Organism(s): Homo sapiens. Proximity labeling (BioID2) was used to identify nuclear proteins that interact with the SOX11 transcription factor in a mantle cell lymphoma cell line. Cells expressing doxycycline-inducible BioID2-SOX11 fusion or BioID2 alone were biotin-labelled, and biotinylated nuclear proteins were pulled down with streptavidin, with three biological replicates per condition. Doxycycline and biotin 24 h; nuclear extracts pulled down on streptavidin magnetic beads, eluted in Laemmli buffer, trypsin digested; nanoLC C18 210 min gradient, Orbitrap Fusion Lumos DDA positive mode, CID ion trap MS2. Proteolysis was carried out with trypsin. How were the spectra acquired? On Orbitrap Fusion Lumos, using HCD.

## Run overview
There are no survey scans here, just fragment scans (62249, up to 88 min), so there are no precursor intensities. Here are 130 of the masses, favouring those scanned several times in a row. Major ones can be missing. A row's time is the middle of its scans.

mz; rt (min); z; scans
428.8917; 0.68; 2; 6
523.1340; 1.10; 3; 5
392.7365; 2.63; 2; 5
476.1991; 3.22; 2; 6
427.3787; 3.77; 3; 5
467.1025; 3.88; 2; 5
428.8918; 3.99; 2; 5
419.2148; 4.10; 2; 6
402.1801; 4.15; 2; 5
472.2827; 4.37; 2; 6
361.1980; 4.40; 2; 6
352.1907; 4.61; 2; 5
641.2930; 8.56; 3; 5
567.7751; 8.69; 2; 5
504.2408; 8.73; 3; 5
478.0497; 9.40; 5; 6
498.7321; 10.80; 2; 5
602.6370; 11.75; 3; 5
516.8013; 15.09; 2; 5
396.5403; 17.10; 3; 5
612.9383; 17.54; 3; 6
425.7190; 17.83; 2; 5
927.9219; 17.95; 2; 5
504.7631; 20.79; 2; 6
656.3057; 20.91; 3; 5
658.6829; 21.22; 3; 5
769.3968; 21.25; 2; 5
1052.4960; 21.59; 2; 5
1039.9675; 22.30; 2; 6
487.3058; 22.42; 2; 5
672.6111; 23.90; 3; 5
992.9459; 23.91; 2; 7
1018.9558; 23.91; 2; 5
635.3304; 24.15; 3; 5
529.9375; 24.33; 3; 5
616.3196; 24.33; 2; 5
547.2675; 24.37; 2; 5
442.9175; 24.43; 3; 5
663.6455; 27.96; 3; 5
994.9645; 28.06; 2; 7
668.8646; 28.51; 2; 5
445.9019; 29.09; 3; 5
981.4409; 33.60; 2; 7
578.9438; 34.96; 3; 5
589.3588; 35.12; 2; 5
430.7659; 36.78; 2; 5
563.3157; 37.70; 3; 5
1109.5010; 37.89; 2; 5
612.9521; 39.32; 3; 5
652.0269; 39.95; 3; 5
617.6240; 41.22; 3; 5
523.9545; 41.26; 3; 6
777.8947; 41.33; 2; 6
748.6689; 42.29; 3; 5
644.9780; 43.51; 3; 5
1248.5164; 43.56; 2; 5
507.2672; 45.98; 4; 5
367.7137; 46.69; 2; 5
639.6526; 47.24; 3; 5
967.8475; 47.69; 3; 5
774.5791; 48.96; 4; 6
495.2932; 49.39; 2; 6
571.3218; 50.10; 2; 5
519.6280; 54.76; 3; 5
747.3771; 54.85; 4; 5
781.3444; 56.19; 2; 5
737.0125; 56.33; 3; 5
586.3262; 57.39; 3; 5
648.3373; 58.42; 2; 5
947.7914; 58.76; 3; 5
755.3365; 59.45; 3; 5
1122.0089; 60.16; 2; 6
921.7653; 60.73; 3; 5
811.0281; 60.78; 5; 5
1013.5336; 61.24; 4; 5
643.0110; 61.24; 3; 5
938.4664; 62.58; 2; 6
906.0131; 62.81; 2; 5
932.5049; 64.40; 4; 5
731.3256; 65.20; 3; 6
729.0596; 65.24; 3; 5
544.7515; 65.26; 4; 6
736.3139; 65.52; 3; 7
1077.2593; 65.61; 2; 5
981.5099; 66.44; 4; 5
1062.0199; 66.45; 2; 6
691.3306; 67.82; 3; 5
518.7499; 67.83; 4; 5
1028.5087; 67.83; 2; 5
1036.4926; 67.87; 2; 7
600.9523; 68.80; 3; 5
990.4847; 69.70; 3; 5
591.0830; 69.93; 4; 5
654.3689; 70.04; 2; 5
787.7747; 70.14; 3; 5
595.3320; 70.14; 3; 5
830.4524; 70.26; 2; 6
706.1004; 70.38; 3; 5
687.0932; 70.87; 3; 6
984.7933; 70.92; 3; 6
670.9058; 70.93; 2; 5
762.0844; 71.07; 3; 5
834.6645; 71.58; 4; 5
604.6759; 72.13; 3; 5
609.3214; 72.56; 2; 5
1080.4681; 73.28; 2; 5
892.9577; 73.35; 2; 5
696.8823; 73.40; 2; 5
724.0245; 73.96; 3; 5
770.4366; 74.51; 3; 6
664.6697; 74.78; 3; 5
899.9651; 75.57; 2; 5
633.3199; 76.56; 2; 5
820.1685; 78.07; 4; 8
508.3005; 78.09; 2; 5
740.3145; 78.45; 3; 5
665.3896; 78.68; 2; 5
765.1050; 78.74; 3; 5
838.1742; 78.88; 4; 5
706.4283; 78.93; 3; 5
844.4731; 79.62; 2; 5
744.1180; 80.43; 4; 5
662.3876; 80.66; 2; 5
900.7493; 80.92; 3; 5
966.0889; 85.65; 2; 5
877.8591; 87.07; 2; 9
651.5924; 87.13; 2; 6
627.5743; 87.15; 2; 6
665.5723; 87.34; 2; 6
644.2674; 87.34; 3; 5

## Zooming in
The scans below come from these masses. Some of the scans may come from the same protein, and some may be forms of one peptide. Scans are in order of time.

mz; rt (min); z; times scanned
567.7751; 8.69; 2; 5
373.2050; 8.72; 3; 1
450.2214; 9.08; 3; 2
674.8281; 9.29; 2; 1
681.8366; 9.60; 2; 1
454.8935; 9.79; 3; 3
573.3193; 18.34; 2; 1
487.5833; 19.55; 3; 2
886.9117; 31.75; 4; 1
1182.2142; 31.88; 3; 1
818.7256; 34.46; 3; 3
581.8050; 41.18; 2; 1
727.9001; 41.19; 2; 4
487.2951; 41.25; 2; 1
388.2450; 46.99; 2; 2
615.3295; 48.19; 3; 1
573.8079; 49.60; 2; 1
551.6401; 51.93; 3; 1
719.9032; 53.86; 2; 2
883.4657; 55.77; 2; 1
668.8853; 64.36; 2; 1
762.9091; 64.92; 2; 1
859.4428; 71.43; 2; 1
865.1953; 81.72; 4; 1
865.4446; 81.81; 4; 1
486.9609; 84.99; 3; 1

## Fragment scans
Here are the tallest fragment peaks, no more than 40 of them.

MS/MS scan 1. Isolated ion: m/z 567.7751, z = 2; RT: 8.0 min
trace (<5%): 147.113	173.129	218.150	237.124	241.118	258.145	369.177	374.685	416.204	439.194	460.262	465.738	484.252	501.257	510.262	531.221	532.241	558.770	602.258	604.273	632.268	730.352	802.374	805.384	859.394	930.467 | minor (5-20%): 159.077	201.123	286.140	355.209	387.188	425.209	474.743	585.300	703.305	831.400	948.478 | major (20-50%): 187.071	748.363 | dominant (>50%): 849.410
Peak identities: y1 = 147.113; a2 = 159.077; b2 = 187.071; y2-17 = 201.123; y2 = 218.150; a3 = 258.145; b3 = 286.140; y3 = 355.209; b4-18 = 369.177; y6^2 = 374.685; b4 = 387.188; y7-18^2 = 416.204; y7^2 = 425.209; int TEHA = 439.194; y8-18^2 = 465.738; y8^2 = 474.743; y4 = 484.252; y9-18^2 = 501.257; y9^2 = 510.262; int YTEH = 531.221; b5-18 = 532.241; precursor-18^2 = 558.770; y5 = 585.300; y6-18 = 730.352; y6 = 748.363; y7-18 = 831.400; y7 = 849.410; y8-18 = 930.467; y8 = 948.478
Potential peptides:
- DAVTYTEHAK (0.99)
Source protein: Histone H4 (H4C1, P62805)

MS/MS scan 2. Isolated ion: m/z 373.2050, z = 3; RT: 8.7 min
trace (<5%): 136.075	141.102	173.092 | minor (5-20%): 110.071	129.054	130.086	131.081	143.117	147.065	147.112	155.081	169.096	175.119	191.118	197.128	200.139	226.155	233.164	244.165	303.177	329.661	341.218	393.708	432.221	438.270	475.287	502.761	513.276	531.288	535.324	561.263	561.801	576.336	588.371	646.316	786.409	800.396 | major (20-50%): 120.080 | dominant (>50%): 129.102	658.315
Peak identities: immonium F = 120.080; y1 = 175.119; int AK = 200.139; int KP = 226.155; a2 = 233.164; y2 = 303.177; y5^2 = 329.661; y6^2 = 393.708; y3 = 432.221; y8^2 = 502.761; y4 = 561.263; y5 = 658.315; y6 = 786.409
Potential peptides:
- IFAKPEEQR (0.99)
Source protein: Nucleolar GTP-binding protein 2 (GNL2, Q13823)

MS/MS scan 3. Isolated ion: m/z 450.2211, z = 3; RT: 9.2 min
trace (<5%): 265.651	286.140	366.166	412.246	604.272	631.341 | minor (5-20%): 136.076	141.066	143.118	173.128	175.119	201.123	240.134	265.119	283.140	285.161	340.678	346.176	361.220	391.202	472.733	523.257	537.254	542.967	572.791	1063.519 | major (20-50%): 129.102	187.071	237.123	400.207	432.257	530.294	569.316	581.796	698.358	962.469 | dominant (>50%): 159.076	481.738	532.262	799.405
Compared with scan 1, this peptide measures about 214.11 Da heavier. The peaks in common include scan 1's b2 and b3. Shifted by that mass: that scan's y1 to 361.220 (y2 here), y2 to 432.257 (y3 here), y3 to 569.316 (y4 here), y4 to 698.358 (y5 here), y5 to 799.405 (y6 here).
Peak identities: immonium Y = 136.076; a2 = 159.076; int VT-28 = 173.128; y1 = 175.119; b2 = 187.071; int VT = 201.123; int TY-28 = 237.123; int TY = 265.119; y4^2 = 285.161; b3 = 286.140; y5-18^2 = 340.678; y2 = 361.220; int TYT = 366.166; y6-18^2 = 391.202; y6^2 = 400.207; y3 = 432.257; y7-18^2 = 472.733; y7^2 = 481.738; y8-18^2 = 523.257; y8^2 = 532.262; y4 = 569.316; y9-18^2 = 572.791; y9^2 = 581.796; y5 = 698.358; y6 = 799.405; y7 = 962.469; y8 = 1063.519
Potential peptides:
- DAVTYTEHAK(cm)R (0.75)
Source protein: Histone H4 (H4C1, P62805), if the peptide is right

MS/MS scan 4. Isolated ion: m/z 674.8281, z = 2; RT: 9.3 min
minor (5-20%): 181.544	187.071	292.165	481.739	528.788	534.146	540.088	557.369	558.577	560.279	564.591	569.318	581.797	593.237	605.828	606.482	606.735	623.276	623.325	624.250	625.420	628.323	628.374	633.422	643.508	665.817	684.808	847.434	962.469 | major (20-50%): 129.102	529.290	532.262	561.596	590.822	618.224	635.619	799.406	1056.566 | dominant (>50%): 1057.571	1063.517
Against scan 1, the neutral mass is about 214.11 Da heavier. The peaks in common include scan 1's b2. Moved by the same mass, divided by the ion's charge: that scan's y3 to 569.318 (y4 here), y5 to 799.406 (y6 here), y6 to 962.469 (y7 here), y6^2 to 481.739 (y7^2 here), y7 to 1063.517 (y8 here).
Peak identities: b2 = 187.071; y7^2 = 481.739; y8^2 = 532.262; y4 = 569.318; y9^2 = 581.797; precursor-18^2 = 665.817; y6 = 799.406; y7 = 962.469; y8 = 1063.517
Potential peptides:
- DAVTYTEHAK(cm)R (0.70)
Source protein: Histone H4 (H4C1, P62805), if the peptide is right

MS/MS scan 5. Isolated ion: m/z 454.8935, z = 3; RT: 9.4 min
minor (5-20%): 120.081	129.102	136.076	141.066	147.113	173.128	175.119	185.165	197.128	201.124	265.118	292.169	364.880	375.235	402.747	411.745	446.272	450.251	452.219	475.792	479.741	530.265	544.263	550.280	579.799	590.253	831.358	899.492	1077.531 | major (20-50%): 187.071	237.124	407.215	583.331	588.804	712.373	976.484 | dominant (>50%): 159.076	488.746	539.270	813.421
Against scan 1, this peptide measures about 228.12 Da heavier. Recurring here: that scan's b2. Shifted by that mass: scan 1's y1 to 375.235 (y2 here), y2 to 446.272 (y3 here), y3 to 583.331 (y4 here), y4 to 712.373 (y5 here), y5 to 813.421 (y6 here).
Peak identities: immonium Y = 136.076; a2 = 159.076; int VT-28 = 173.128; y1 = 175.119; b2 = 187.071; int VT = 201.124; int TY-28 = 237.124; int TY = 265.118; y4^2 = 292.169; y2 = 375.235; y6^2 = 407.215; y3 = 446.272; y7-18^2 = 479.741; y7^2 = 488.746; y8-18^2 = 530.265; y8^2 = 539.270; y9-18^2 = 579.799; y4 = 583.331; y9^2 = 588.804; y5 = 712.373; y6 = 813.421; y7 = 976.484; y8 = 1077.531
Potential peptides:
- DAVTYTEHAK(lac)R (0.75)
Source protein: Histone H4 (H4C1, P62805), if the peptide is right

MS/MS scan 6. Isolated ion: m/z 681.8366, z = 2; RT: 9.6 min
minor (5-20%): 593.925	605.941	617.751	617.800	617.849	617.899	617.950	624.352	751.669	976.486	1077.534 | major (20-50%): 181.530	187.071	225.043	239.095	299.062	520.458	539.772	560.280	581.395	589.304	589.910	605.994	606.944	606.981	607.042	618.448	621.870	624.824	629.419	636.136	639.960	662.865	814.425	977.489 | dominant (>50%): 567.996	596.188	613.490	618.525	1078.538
Peak identities: none
Potential peptides: unknown

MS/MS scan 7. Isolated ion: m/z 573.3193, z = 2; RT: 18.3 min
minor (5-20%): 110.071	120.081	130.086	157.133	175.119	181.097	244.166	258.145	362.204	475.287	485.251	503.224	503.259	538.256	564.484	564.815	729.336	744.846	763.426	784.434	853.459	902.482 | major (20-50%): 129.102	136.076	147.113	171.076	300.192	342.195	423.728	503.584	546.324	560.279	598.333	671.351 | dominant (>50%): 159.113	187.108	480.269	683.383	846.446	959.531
Peak identities: immonium H = 110.071; y1-18 = 129.102; y1-17 = 130.086; immonium Y = 136.076; y1 = 147.113; a2 = 159.113; b2 = 187.108; y2-17 = 258.145; b3 = 300.192; y6^2 = 342.195; y3 = 362.204; y7^2 = 423.728; y4 = 475.287; y8^2 = 480.269; int IYHA = 485.251; y5 = 546.324; b6 = 671.351; y6 = 683.383; b7 = 784.434; y7 = 846.446; b8-18 = 853.459; y8 = 959.531
Potential peptides:
- SVIYHALSQK (0.99)
Source protein: Ribonuclease P protein subunit p29 (POP4, O95707)

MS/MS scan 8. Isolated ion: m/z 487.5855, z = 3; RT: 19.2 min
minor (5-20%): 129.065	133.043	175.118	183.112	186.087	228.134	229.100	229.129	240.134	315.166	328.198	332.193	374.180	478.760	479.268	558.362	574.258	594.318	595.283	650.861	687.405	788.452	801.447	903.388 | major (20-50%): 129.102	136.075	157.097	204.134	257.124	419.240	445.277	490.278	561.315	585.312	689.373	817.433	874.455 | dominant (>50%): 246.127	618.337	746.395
Peak identities: y1-18 = 129.102; a1 = 133.043; y2 = 204.134; a2 = 246.127; y3-17 = 315.166; y3 = 332.193; y4 = 445.277; y5 = 558.362; y10-18^2 = 585.312; y10^2 = 594.318; y11^2 = 650.861; y6 = 687.405; y7 = 801.447; b7 = 903.388
Potential peptides:
- C(cam)LEEKNEILQGK (0.99)
Source protein: Nuclear mitotic apparatus protein 1 (NUMA1, Q14980)
Apparently also in the isolation window: VGAGAGAAPFR (2+, m/z 487.26): b2 = 157.097; y1 = 175.118; b3 = 228.134; y3 = 419.240; y4 = 490.278; y5 = 561.315; y6 = 618.337; y7 = 689.373; y8 = 746.395; y9 = 817.433; y10 = 874.455

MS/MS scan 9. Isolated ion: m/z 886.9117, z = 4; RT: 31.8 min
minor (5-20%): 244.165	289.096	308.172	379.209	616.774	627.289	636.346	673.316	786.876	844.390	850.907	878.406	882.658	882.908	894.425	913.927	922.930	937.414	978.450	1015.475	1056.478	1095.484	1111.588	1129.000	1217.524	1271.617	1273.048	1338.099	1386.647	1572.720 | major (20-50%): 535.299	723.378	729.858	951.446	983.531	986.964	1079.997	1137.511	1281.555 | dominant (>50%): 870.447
Peak identities: y2 = 244.165; int C(cam)Q = 289.096; b3 = 308.172; b4 = 379.209; y5 = 535.299; b13^2 = 616.774; y6 = 636.346; b14^2 = 673.316; y7 = 723.378; b15^2 = 729.858; b16^2 = 786.876; y33^4 = 844.390; b17^2 = 850.907; y8 = 870.447; precursor-17^4 = 882.658; precursor-17^4 iso1 = 882.908; b18^2 = 894.425; b19-18^2 = 913.927; b19^2 = 922.930; b10 = 937.414; b20^2 = 951.446; b21-17^2 = 978.450; y9 = 983.531; b21^2 = 986.964; b22^2 = 1015.475; b23^2 = 1079.997; b12 = 1095.484; y10 = 1111.588; b24-17^2 = 1129.000; b24^2 = 1137.511; b25^2 = 1217.524; y11 = 1271.617; b26-17^2 = 1273.048; b26^2 = 1281.555; b27^2 = 1338.099; y12 = 1386.647
Potential peptides:
- LGHAGGNQSDASHLLNQSGGAGEDC(cam)QIFSTPGHPK (0.99)
Source protein: RNA-binding protein 27 (RBM27, Q9P2N5)

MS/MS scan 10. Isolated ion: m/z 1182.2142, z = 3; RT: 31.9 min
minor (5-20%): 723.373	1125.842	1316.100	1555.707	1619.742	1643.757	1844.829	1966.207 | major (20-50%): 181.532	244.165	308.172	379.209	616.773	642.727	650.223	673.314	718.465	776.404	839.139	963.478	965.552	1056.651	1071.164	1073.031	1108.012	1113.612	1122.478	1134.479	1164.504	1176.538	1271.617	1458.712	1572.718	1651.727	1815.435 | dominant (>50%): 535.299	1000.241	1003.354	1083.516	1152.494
The same neutral mass as scan 9, in a different charge state and at about the same time. The peaks in common include that scan's b3, b4, b13^2, b14^2, y2, y5, y7 and y11.
Peak identities: y2 = 244.165; b3 = 308.172; b4 = 379.209; y5 = 535.299; b13^2 = 616.773; b14^2 = 673.314; y7 = 723.373; precursor-17^3 = 1176.538; y11 = 1271.617; b15 = 1458.712; b16-17 = 1555.707; y14 = 1572.718; y15 = 1643.757
Potential peptides:
- LGHAGGNQSDASHLLNQSGGAGEDC(cam)QIFSTPGHPK (0.90)
Source protein: RNA-binding protein 27 (RBM27, Q9P2N5)

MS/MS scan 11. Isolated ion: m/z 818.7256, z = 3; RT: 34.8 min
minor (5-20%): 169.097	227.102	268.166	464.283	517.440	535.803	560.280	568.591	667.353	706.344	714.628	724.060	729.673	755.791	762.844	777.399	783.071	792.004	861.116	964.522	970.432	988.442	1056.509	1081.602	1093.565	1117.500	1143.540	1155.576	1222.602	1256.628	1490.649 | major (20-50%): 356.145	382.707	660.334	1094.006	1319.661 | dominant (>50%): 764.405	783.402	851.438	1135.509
Peak identities: b2 = 169.097; int PE = 227.102; b3 = 268.166; int PEE = 356.145; y7^2 = 382.707; y12^2 = 660.334; y6 = 667.353; y20^3 = 729.673; y7 = 764.405; y8 = 851.438; y9 = 964.522; b10-18 = 970.432; b10 = 988.442; y10 = 1093.565; y20^2 = 1094.006; b11-18 = 1117.500; b11 = 1135.509; y21^2 = 1143.540; y11 = 1222.602; y12 = 1319.661; b14 = 1490.649
Potential peptides:
- APVPSTC(cam)SSTFPEELSPPSHQAK (0.90)
Source protein: Nuclear mitotic apparatus protein 1 (NUMA1, Q14980)

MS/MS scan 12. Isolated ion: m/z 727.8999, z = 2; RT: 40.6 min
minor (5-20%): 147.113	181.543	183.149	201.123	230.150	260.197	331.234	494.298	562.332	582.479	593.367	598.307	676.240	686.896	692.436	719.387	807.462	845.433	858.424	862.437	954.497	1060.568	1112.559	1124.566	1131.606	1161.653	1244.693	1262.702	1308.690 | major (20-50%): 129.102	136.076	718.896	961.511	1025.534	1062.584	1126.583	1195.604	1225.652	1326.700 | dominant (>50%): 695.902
Peak identities: y1-18 = 129.102; immonium Y = 136.076; y1 = 147.113; int TV = 201.123; b2 = 230.150; y2 = 260.197; y3 = 331.234; y4 = 494.298; y5 = 593.367; b11^2 = 598.307; y6 = 692.436; precursor-64^2 = 695.902; precursor-18^2 = 718.896; precursor-17^2 = 719.387; y7 = 807.462; b8 = 862.437; y8 = 954.497; b9 = 961.511; y9 = 1025.534; b10-64 = 1060.568; y10-64 = 1062.584; b10 = 1124.566; y10 = 1126.583; b11-64 = 1131.606; y11-64 = 1161.653; b11 = 1195.604; y11 = 1225.652; b12-64 = 1244.693; y12-64 = 1262.702; b12 = 1308.690; y12 = 1326.700
Potential peptides:
- KTVTAM(ox)DVVYALK (0.99)
Source protein: Histone H4 (H4C1, P62805)

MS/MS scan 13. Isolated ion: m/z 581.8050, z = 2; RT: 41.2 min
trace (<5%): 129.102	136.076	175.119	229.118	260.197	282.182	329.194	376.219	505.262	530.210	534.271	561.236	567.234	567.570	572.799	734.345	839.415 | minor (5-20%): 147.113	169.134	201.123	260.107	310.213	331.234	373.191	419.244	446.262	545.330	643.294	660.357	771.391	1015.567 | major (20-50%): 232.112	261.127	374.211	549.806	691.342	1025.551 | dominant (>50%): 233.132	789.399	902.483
Peak identities: y1-18 = 129.102; y1 = 147.113; a2 = 233.132; y2 = 260.197; b2 = 261.127; b3-64 = 310.213; y3 = 331.234; b3 = 374.211; y4 = 446.262; y5 = 545.330; precursor-64^2 = 549.806; precursor-18^2 = 572.799; y6 = 660.357; y7-18 = 771.391; y7 = 789.399; b8-64 = 839.415; y8 = 902.483; y9 = 1015.567
Potential peptides:
- M(ox)LIEDVDALK (0.99)
Source protein: RNA-binding protein 27 (RBM27, Q9P2N5)

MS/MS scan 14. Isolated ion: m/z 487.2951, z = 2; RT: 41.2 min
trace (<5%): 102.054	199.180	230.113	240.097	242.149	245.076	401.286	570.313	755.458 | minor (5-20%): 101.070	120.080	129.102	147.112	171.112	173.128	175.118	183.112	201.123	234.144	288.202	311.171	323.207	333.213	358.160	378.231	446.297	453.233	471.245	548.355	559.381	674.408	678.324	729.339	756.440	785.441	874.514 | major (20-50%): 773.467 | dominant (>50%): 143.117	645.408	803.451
Peak identities: immonium Q = 101.070; immonium F = 120.080; a2 = 173.128; y1 = 175.118; b2-18 = 183.112; b2 = 201.123; y2 = 288.202; b3-18 = 311.171; y5^2 = 323.207; y3 = 401.286; y4 = 548.355; y5 = 645.408; y6-17 = 756.440; y6 = 773.467; y7 = 874.514
Potential peptides:
- VTQPFILR (0.99)
Source protein: E1A-binding protein p400 (EP400, Q96L91)
Apparently also in the isolation window: GIEDIIVSK (2+, m/z 487.28): y1 = 147.112; b2 = 171.112; y2 = 234.144; y3 = 333.213; y4 = 446.297; y5 = 559.381; y6 = 674.408; y7 = 803.451

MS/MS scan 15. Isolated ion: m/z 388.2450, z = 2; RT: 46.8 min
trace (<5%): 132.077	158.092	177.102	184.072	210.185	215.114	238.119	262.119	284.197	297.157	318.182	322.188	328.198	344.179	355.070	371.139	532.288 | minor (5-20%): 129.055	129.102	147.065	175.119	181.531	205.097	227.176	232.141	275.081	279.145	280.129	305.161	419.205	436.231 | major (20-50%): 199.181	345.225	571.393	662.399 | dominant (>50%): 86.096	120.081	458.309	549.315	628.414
Peak identities: immonium L/I = 86.096; immonium F = 120.081; y1-17 = 158.092; y1 = 175.119; a2 = 177.102; int IL-28 = 199.181; b2 = 205.097; y2-17 = 215.114; int IL = 227.176; y2 = 232.141; int GIL = 284.197; b3 = 318.182; y3-17 = 328.198; y3 = 345.225; y4 = 458.309; y5 = 571.393; y6 = 628.414
Potential peptides:
- FGILIGR (0.99)
Source protein: Proline-, glutamic acid- and leucine-rich protein 1 (PELP1, Q8IZL8)

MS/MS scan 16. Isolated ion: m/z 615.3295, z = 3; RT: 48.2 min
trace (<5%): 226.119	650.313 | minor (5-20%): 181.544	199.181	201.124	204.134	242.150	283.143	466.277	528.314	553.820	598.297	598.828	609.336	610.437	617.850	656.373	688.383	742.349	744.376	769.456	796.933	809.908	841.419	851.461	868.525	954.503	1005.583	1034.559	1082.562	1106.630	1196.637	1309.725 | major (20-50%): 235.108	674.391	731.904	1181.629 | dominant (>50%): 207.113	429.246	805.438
Peak identities: y2 = 204.134; a2 = 207.113; int PQ = 226.119; b2 = 235.108; int LQ = 242.150; y4 = 429.246; y5 = 528.314; y10^2 = 553.820; y11^2 = 617.850; y6 = 656.373; y12^2 = 674.391; y13^2 = 731.904; y7 = 769.456; y14^2 = 805.438; y8 = 868.525; y9 = 1005.583; y10 = 1106.630
Potential peptides:
- AYFDLQTHVIQVPQGK (0.99)
Source protein: PHD finger protein 10 (PHF10, Q8WUB8)

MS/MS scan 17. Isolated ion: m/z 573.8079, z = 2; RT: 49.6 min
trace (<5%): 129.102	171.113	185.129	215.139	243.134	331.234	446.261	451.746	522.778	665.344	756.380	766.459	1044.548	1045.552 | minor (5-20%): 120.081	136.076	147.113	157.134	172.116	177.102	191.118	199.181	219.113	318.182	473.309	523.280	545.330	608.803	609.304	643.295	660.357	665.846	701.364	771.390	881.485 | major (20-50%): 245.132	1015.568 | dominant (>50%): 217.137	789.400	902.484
Against scan 13, this peptide measures about 15.99 Da lighter. Shared peaks include that scan's y1, y3, y4, y5, y6, y7, y8 and y9. Shifted by that mass: that scan's b2 to 245.132.
Peak identities: y1-18 = 129.102; y1 = 147.113; int AL-28 = 157.134; int AL = 185.129; int IE-28 = 215.139; a2 = 217.137; int IE = 243.134; b2 = 245.132; y3 = 331.234; y4 = 446.261; y8^2 = 451.746; y5 = 545.330; y6 = 660.357; y7-18 = 771.390; y7 = 789.400; y8 = 902.484; y9 = 1015.568
Potential peptides:
- MLIEDVDALK (0.99)
Source protein: RNA-binding protein 27 (RBM27, Q9P2N5)

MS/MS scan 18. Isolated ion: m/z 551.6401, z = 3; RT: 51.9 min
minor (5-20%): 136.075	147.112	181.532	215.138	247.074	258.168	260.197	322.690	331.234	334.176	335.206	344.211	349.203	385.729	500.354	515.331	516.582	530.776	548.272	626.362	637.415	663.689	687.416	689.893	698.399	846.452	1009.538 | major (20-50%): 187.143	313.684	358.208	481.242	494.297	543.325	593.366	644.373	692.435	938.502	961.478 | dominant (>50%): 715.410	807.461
Against scan 12, this peptide measures about 198.11 Da heavier. Shared peaks include scan 12's y1, y2, y3, y4, y5, y6 and y7.
Peak identities: immonium Y = 136.075; y1 = 147.112; int MD = 247.074; y2 = 260.197; b5-18^2 = 313.684; b5^2 = 322.690; y3 = 331.234; int VYA = 334.176; b6-18^2 = 349.203; b6^2 = 358.208; b8^2 = 481.242; y4 = 494.297; a4 = 515.331; b9^2 = 530.776; b4 = 543.325; y5 = 593.366; b5-18 = 626.362; b5 = 644.373; a6 = 687.416; y6 = 692.435; b6 = 715.410; y7 = 807.461; b7 = 846.452; y8 = 938.502; b8 = 961.478; y9 = 1009.538
Potential peptides:
- RK(cm)TVTAMDVVYALK (0.70)
Source protein: Histone H4 (H4C1, P62805), if the peptide is right

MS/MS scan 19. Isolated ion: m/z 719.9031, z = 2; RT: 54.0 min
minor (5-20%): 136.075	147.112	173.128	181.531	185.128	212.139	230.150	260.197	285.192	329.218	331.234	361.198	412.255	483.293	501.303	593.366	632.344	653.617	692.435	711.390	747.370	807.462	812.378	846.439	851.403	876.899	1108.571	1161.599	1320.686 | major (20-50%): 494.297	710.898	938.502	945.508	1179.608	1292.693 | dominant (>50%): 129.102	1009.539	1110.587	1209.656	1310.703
Against scan 12, the neutral mass is about 15.99 Da lighter. Shared peaks include that scan's b2, y1, y2, y3, y4, y5, y6 and y7. Shifted by that mass: scan 12's b8 to 846.439, b9 to 945.508, b10 to 1108.571, b11 to 1179.608, b12 to 1292.693.
Peak identities: y1-18 = 129.102; immonium Y = 136.075; y1 = 147.112; int AL = 185.128; b2-18 = 212.139; b2 = 230.150; y2 = 260.197; b3 = 329.218; y3 = 331.234; b4-18 = 412.255; b5-18 = 483.293; y4 = 494.297; b5 = 501.303; y5 = 593.366; b6 = 632.344; y6 = 692.435; precursor-18^2 = 710.898; precursor-17^2 = 711.390; b7 = 747.370; y7 = 807.462; b8 = 846.439; y8 = 938.502; b9 = 945.508; y9 = 1009.539; b10 = 1108.571; y10 = 1110.587; b11-18 = 1161.599; b11 = 1179.608; y11 = 1209.656; b12 = 1292.693; y12 = 1310.703
Potential peptides:
- KTVTAMDVVYALK (0.99)
Source protein: Histone H4 (H4C1, P62805)

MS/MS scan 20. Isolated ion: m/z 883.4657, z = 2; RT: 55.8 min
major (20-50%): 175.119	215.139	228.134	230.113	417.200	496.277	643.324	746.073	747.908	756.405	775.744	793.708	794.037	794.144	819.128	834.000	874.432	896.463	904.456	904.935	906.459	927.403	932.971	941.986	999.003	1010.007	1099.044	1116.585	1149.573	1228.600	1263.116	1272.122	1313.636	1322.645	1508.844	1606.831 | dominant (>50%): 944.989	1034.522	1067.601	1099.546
Peak identities: y1 = 175.119; b2 = 228.134; y12 = 1034.522; y13 = 1149.573
Potential peptides:
- QVILYDPAAGPPGSAGPR (0.60)
Source protein: Kinesin-like protein KIF26A (KIF26A, Q9ULI4), if the peptide is right

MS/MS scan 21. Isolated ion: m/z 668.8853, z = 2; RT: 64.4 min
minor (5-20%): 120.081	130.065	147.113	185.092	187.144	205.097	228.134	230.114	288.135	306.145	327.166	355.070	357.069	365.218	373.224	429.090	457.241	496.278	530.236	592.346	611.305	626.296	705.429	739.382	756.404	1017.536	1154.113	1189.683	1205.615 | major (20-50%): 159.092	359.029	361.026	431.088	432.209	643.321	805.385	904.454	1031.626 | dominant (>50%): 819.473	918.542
Peak identities: immonium F = 120.081; y1 = 147.113; b2 = 205.097; b3-18 = 288.135; b3 = 306.145; y3 = 365.218; y5 = 592.346; y6 = 705.429; y7 = 819.473; y8 = 918.542; y9 = 1031.626; y11 = 1189.683
Potential peptides:
- FGTIVNIQVAFK (0.99)
Source protein: RNA-binding protein 27 (RBM27, Q9P2N5)

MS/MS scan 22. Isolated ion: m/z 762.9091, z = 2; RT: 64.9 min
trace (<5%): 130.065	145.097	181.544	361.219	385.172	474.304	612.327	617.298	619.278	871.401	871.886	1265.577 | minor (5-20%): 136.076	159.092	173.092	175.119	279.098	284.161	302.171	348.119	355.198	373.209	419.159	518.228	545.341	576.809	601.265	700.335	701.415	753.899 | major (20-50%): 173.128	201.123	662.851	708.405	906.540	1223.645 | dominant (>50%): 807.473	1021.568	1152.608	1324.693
Peak identities: immonium Y = 136.076; int TA-28 = 145.097; int TA = 173.092; a2 = 173.128; y1 = 175.119; b2 = 201.123; b3-18 = 284.161; b3 = 302.171; b4-18 = 355.198; y2 = 361.219; b4 = 373.209; int TAMD = 419.159; y3 = 474.304; y4 = 545.341; y9^2 = 576.809; b6-18 = 601.265; y10^2 = 612.327; b6 = 619.278; y11^2 = 662.851; b7-18 = 700.335; y5 = 708.405; precursor-18^2 = 753.899; y6 = 807.473; y7 = 906.540; y8 = 1021.568; y9 = 1152.608; y10 = 1223.645; y11 = 1324.693
Potential peptides:
- TVTAMDVVYALK(cm)R (0.75)
Source protein: Histone H4 (H4C1, P62805), if the peptide is right

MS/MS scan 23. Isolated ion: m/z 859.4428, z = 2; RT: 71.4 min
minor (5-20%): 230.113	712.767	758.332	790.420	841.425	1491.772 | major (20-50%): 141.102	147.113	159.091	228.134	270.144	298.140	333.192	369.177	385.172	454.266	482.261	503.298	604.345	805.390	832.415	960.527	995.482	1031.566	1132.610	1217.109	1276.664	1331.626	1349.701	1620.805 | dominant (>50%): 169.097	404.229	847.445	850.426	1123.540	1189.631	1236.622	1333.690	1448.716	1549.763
Peak identities: a3 = 270.144; b3 = 298.140; b4 = 369.177; a5 = 454.266; b5 = 482.261; y7 = 832.415; precursor-18^2 = 850.426; y8 = 995.482; y9 = 1123.540; y10 = 1236.622; y11 = 1349.701; y13 = 1491.772; y14 = 1620.805
Potential peptides:
- PEAALIQYLTNEEAR (0.99)
Source protein: RNA-binding protein 27 (RBM27, Q9P2N5)

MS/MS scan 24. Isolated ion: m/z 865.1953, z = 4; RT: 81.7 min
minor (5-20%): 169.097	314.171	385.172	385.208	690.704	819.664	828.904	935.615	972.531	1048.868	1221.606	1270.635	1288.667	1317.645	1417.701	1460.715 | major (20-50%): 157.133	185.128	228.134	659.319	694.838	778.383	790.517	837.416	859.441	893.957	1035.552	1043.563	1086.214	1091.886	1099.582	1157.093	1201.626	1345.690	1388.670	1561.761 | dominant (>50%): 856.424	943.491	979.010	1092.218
Peak identities: a2 = 157.133; b2 = 185.128; int VQ = 228.134; b3 = 314.171; b4 = 385.208; b12^2 = 659.319; y18^3 = 690.704; b13^2 = 694.838; b15-17^2 = 778.383; y14-17^2 = 828.904; y14^2 = 837.416; y15^2 = 893.957; y16^2 = 943.491; y17^2 = 979.010; y18^2 = 1035.552; y28^3 = 1048.868; y29^3 = 1091.886; y29^3 iso1 = 1092.218; y20^2 = 1099.582; y21^2 = 1157.093; y22^2 = 1221.606; y11 = 1270.635; b13 = 1388.670; y12 = 1417.701
Potential peptides:
- AIEALKEFNEDGALAVLQQFKDSDLSHVQNK (0.90)
Source protein: Heterogeneous nuclear ribonucleoprotein Q (SYNCRIP, O60506)

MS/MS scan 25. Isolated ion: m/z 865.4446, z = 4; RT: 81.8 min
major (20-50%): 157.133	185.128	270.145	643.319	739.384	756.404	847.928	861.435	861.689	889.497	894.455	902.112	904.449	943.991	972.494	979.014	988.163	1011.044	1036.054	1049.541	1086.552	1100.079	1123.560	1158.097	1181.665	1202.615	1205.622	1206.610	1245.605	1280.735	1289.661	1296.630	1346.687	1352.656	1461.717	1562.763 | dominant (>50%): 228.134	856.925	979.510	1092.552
Peak identities: a2 = 157.133; b2 = 185.128; y15^2 = 894.455; y24^3 = 902.112; y16^2 = 943.991; y17^2 = 979.510; y18^2 = 1036.054; y20^2 = 1100.079; y24^2 = 1352.656
Potential peptides:
- AIEALKEFNEDGALAVLQQFKDSDLSHVQN(deam)K (0.20)
- AIEALKEFNEDGALAVLQQ(deam)FKDSDLSHVQNK (0.10)
- AIEALKEFNEDGALAVLQ(deam)QFKDSDLSHVQNK (0.10)
- AIEALKEFNEDGALAVLQQFKDSDLSHVQ(deam)NK (0.10)
Same sequence; the site is what is uncertain.
Source protein: Heterogeneous nuclear ribonucleoprotein Q (SYNCRIP, O60506), if the peptide is right

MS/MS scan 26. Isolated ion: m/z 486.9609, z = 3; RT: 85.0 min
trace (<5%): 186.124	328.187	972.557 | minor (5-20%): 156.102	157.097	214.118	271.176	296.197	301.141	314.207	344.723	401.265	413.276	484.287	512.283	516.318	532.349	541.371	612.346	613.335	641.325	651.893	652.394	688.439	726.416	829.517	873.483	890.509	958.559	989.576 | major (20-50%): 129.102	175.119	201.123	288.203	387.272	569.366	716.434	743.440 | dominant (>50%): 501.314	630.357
Peak identities: a2 = 129.102; b2 = 157.097; y1 = 175.119; int NV-28 = 186.124; int NV = 214.118; y2-17 = 271.176; y2 = 288.203; int LK(lac) = 314.207; y3 = 387.272; int VLK(lac) = 413.276; y4-17 = 484.287; y4 = 501.314; a5 = 541.371; b5 = 569.366; y5-18 = 612.346; y5-17 = 613.335; y5 = 630.357; y10^2 = 651.893; y10^2 iso1 = 652.394; a6 = 688.439; b6 = 716.434; y6-17 = 726.416; y6 = 743.440; b7 = 829.517; y7-17 = 873.483; y7 = 890.509; b8 = 958.559; y8-17 = 972.557; y8 = 989.576
Potential peptides:
- GVLK(lac)VFLENVIR (0.50)
Source protein: Histone H4 (H4C1, P62805), if the peptide is right

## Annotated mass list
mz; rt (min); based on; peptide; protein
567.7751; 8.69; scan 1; DAVTYTEHAK; H4C1
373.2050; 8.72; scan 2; IFAKPEEQR; GNL2
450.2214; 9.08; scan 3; DAVTYTEHAK(cm)R (uncertain); H4C1, if the peptide is right
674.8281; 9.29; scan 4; DAVTYTEHAK(cm)R (uncertain); H4C1, if the peptide is right
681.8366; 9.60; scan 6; no label; -
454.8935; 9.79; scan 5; DAVTYTEHAK(lac)R (uncertain); H4C1, if the peptide is right
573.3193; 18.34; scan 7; SVIYHALSQK; POP4
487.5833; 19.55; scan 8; C(cam)LEEKNEILQGK; NUMA1
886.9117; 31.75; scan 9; LGHAGGNQSDASHLLNQSGGAGEDC(cam)QIFSTPGHPK; RBM27
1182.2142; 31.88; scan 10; LGHAGGNQSDASHLLNQSGGAGEDC(cam)QIFSTPGHPK; RBM27
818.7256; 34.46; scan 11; APVPSTC(cam)SSTFPEELSPPSHQAK; NUMA1
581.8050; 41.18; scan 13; M(ox)LIEDVDALK; RBM27
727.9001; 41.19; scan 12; KTVTAM(ox)DVVYALK; H4C1
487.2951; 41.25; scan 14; VTQPFILR; EP400
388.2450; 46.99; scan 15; FGILIGR; PELP1
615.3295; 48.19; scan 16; AYFDLQTHVIQVPQGK; PHF10
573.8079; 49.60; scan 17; MLIEDVDALK; RBM27
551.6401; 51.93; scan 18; RK(cm)TVTAMDVVYALK (uncertain); H4C1, if the peptide is right
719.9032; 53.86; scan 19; KTVTAMDVVYALK; H4C1
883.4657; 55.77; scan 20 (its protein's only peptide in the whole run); QVILYDPAAGPPGSAGPR (uncertain); KIF26A, if the peptide is right (rests on one peptide)
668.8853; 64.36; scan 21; FGTIVNIQVAFK; RBM27
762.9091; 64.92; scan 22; TVTAMDVVYALK(cm)R (uncertain); H4C1, if the peptide is right
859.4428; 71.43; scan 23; PEAALIQYLTNEEAR; RBM27
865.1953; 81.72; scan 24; AIEALKEFNEDGALAVLQQFKDSDLSHVQNK; SYNCRIP
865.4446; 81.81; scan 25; AIEALKEFNEDGALAVLQQFKDSDLSHVQN(deam)K (only a guess); SYNCRIP, if the peptide is right
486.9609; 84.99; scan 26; GVLK(lac)VFLENVIR (uncertain); H4C1, if the peptide is right

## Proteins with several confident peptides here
- Scans 1, 12 and 19: 2 peptides of Histone H4 (H4C1, P62805). These scans cover residues 69-78 and 80-92 of its 103 residues. Scans 3, 4, 5, 18, 22 and 26 may belong here too.
- Scans 8 and 11: 2 peptides of Nuclear mitotic apparatus protein 1 (NUMA1, Q14980). These scans cover residues 154-176 and 375-386 of its 2115 residues.
- Scans 9, 10, 13, 17, 21 and 23: 4 peptides of RNA-binding protein 27 (RBM27, Q9P2N5). These scans cover residues 1-10, 624-635, 638-652 and 752-786 of its 1060 residues.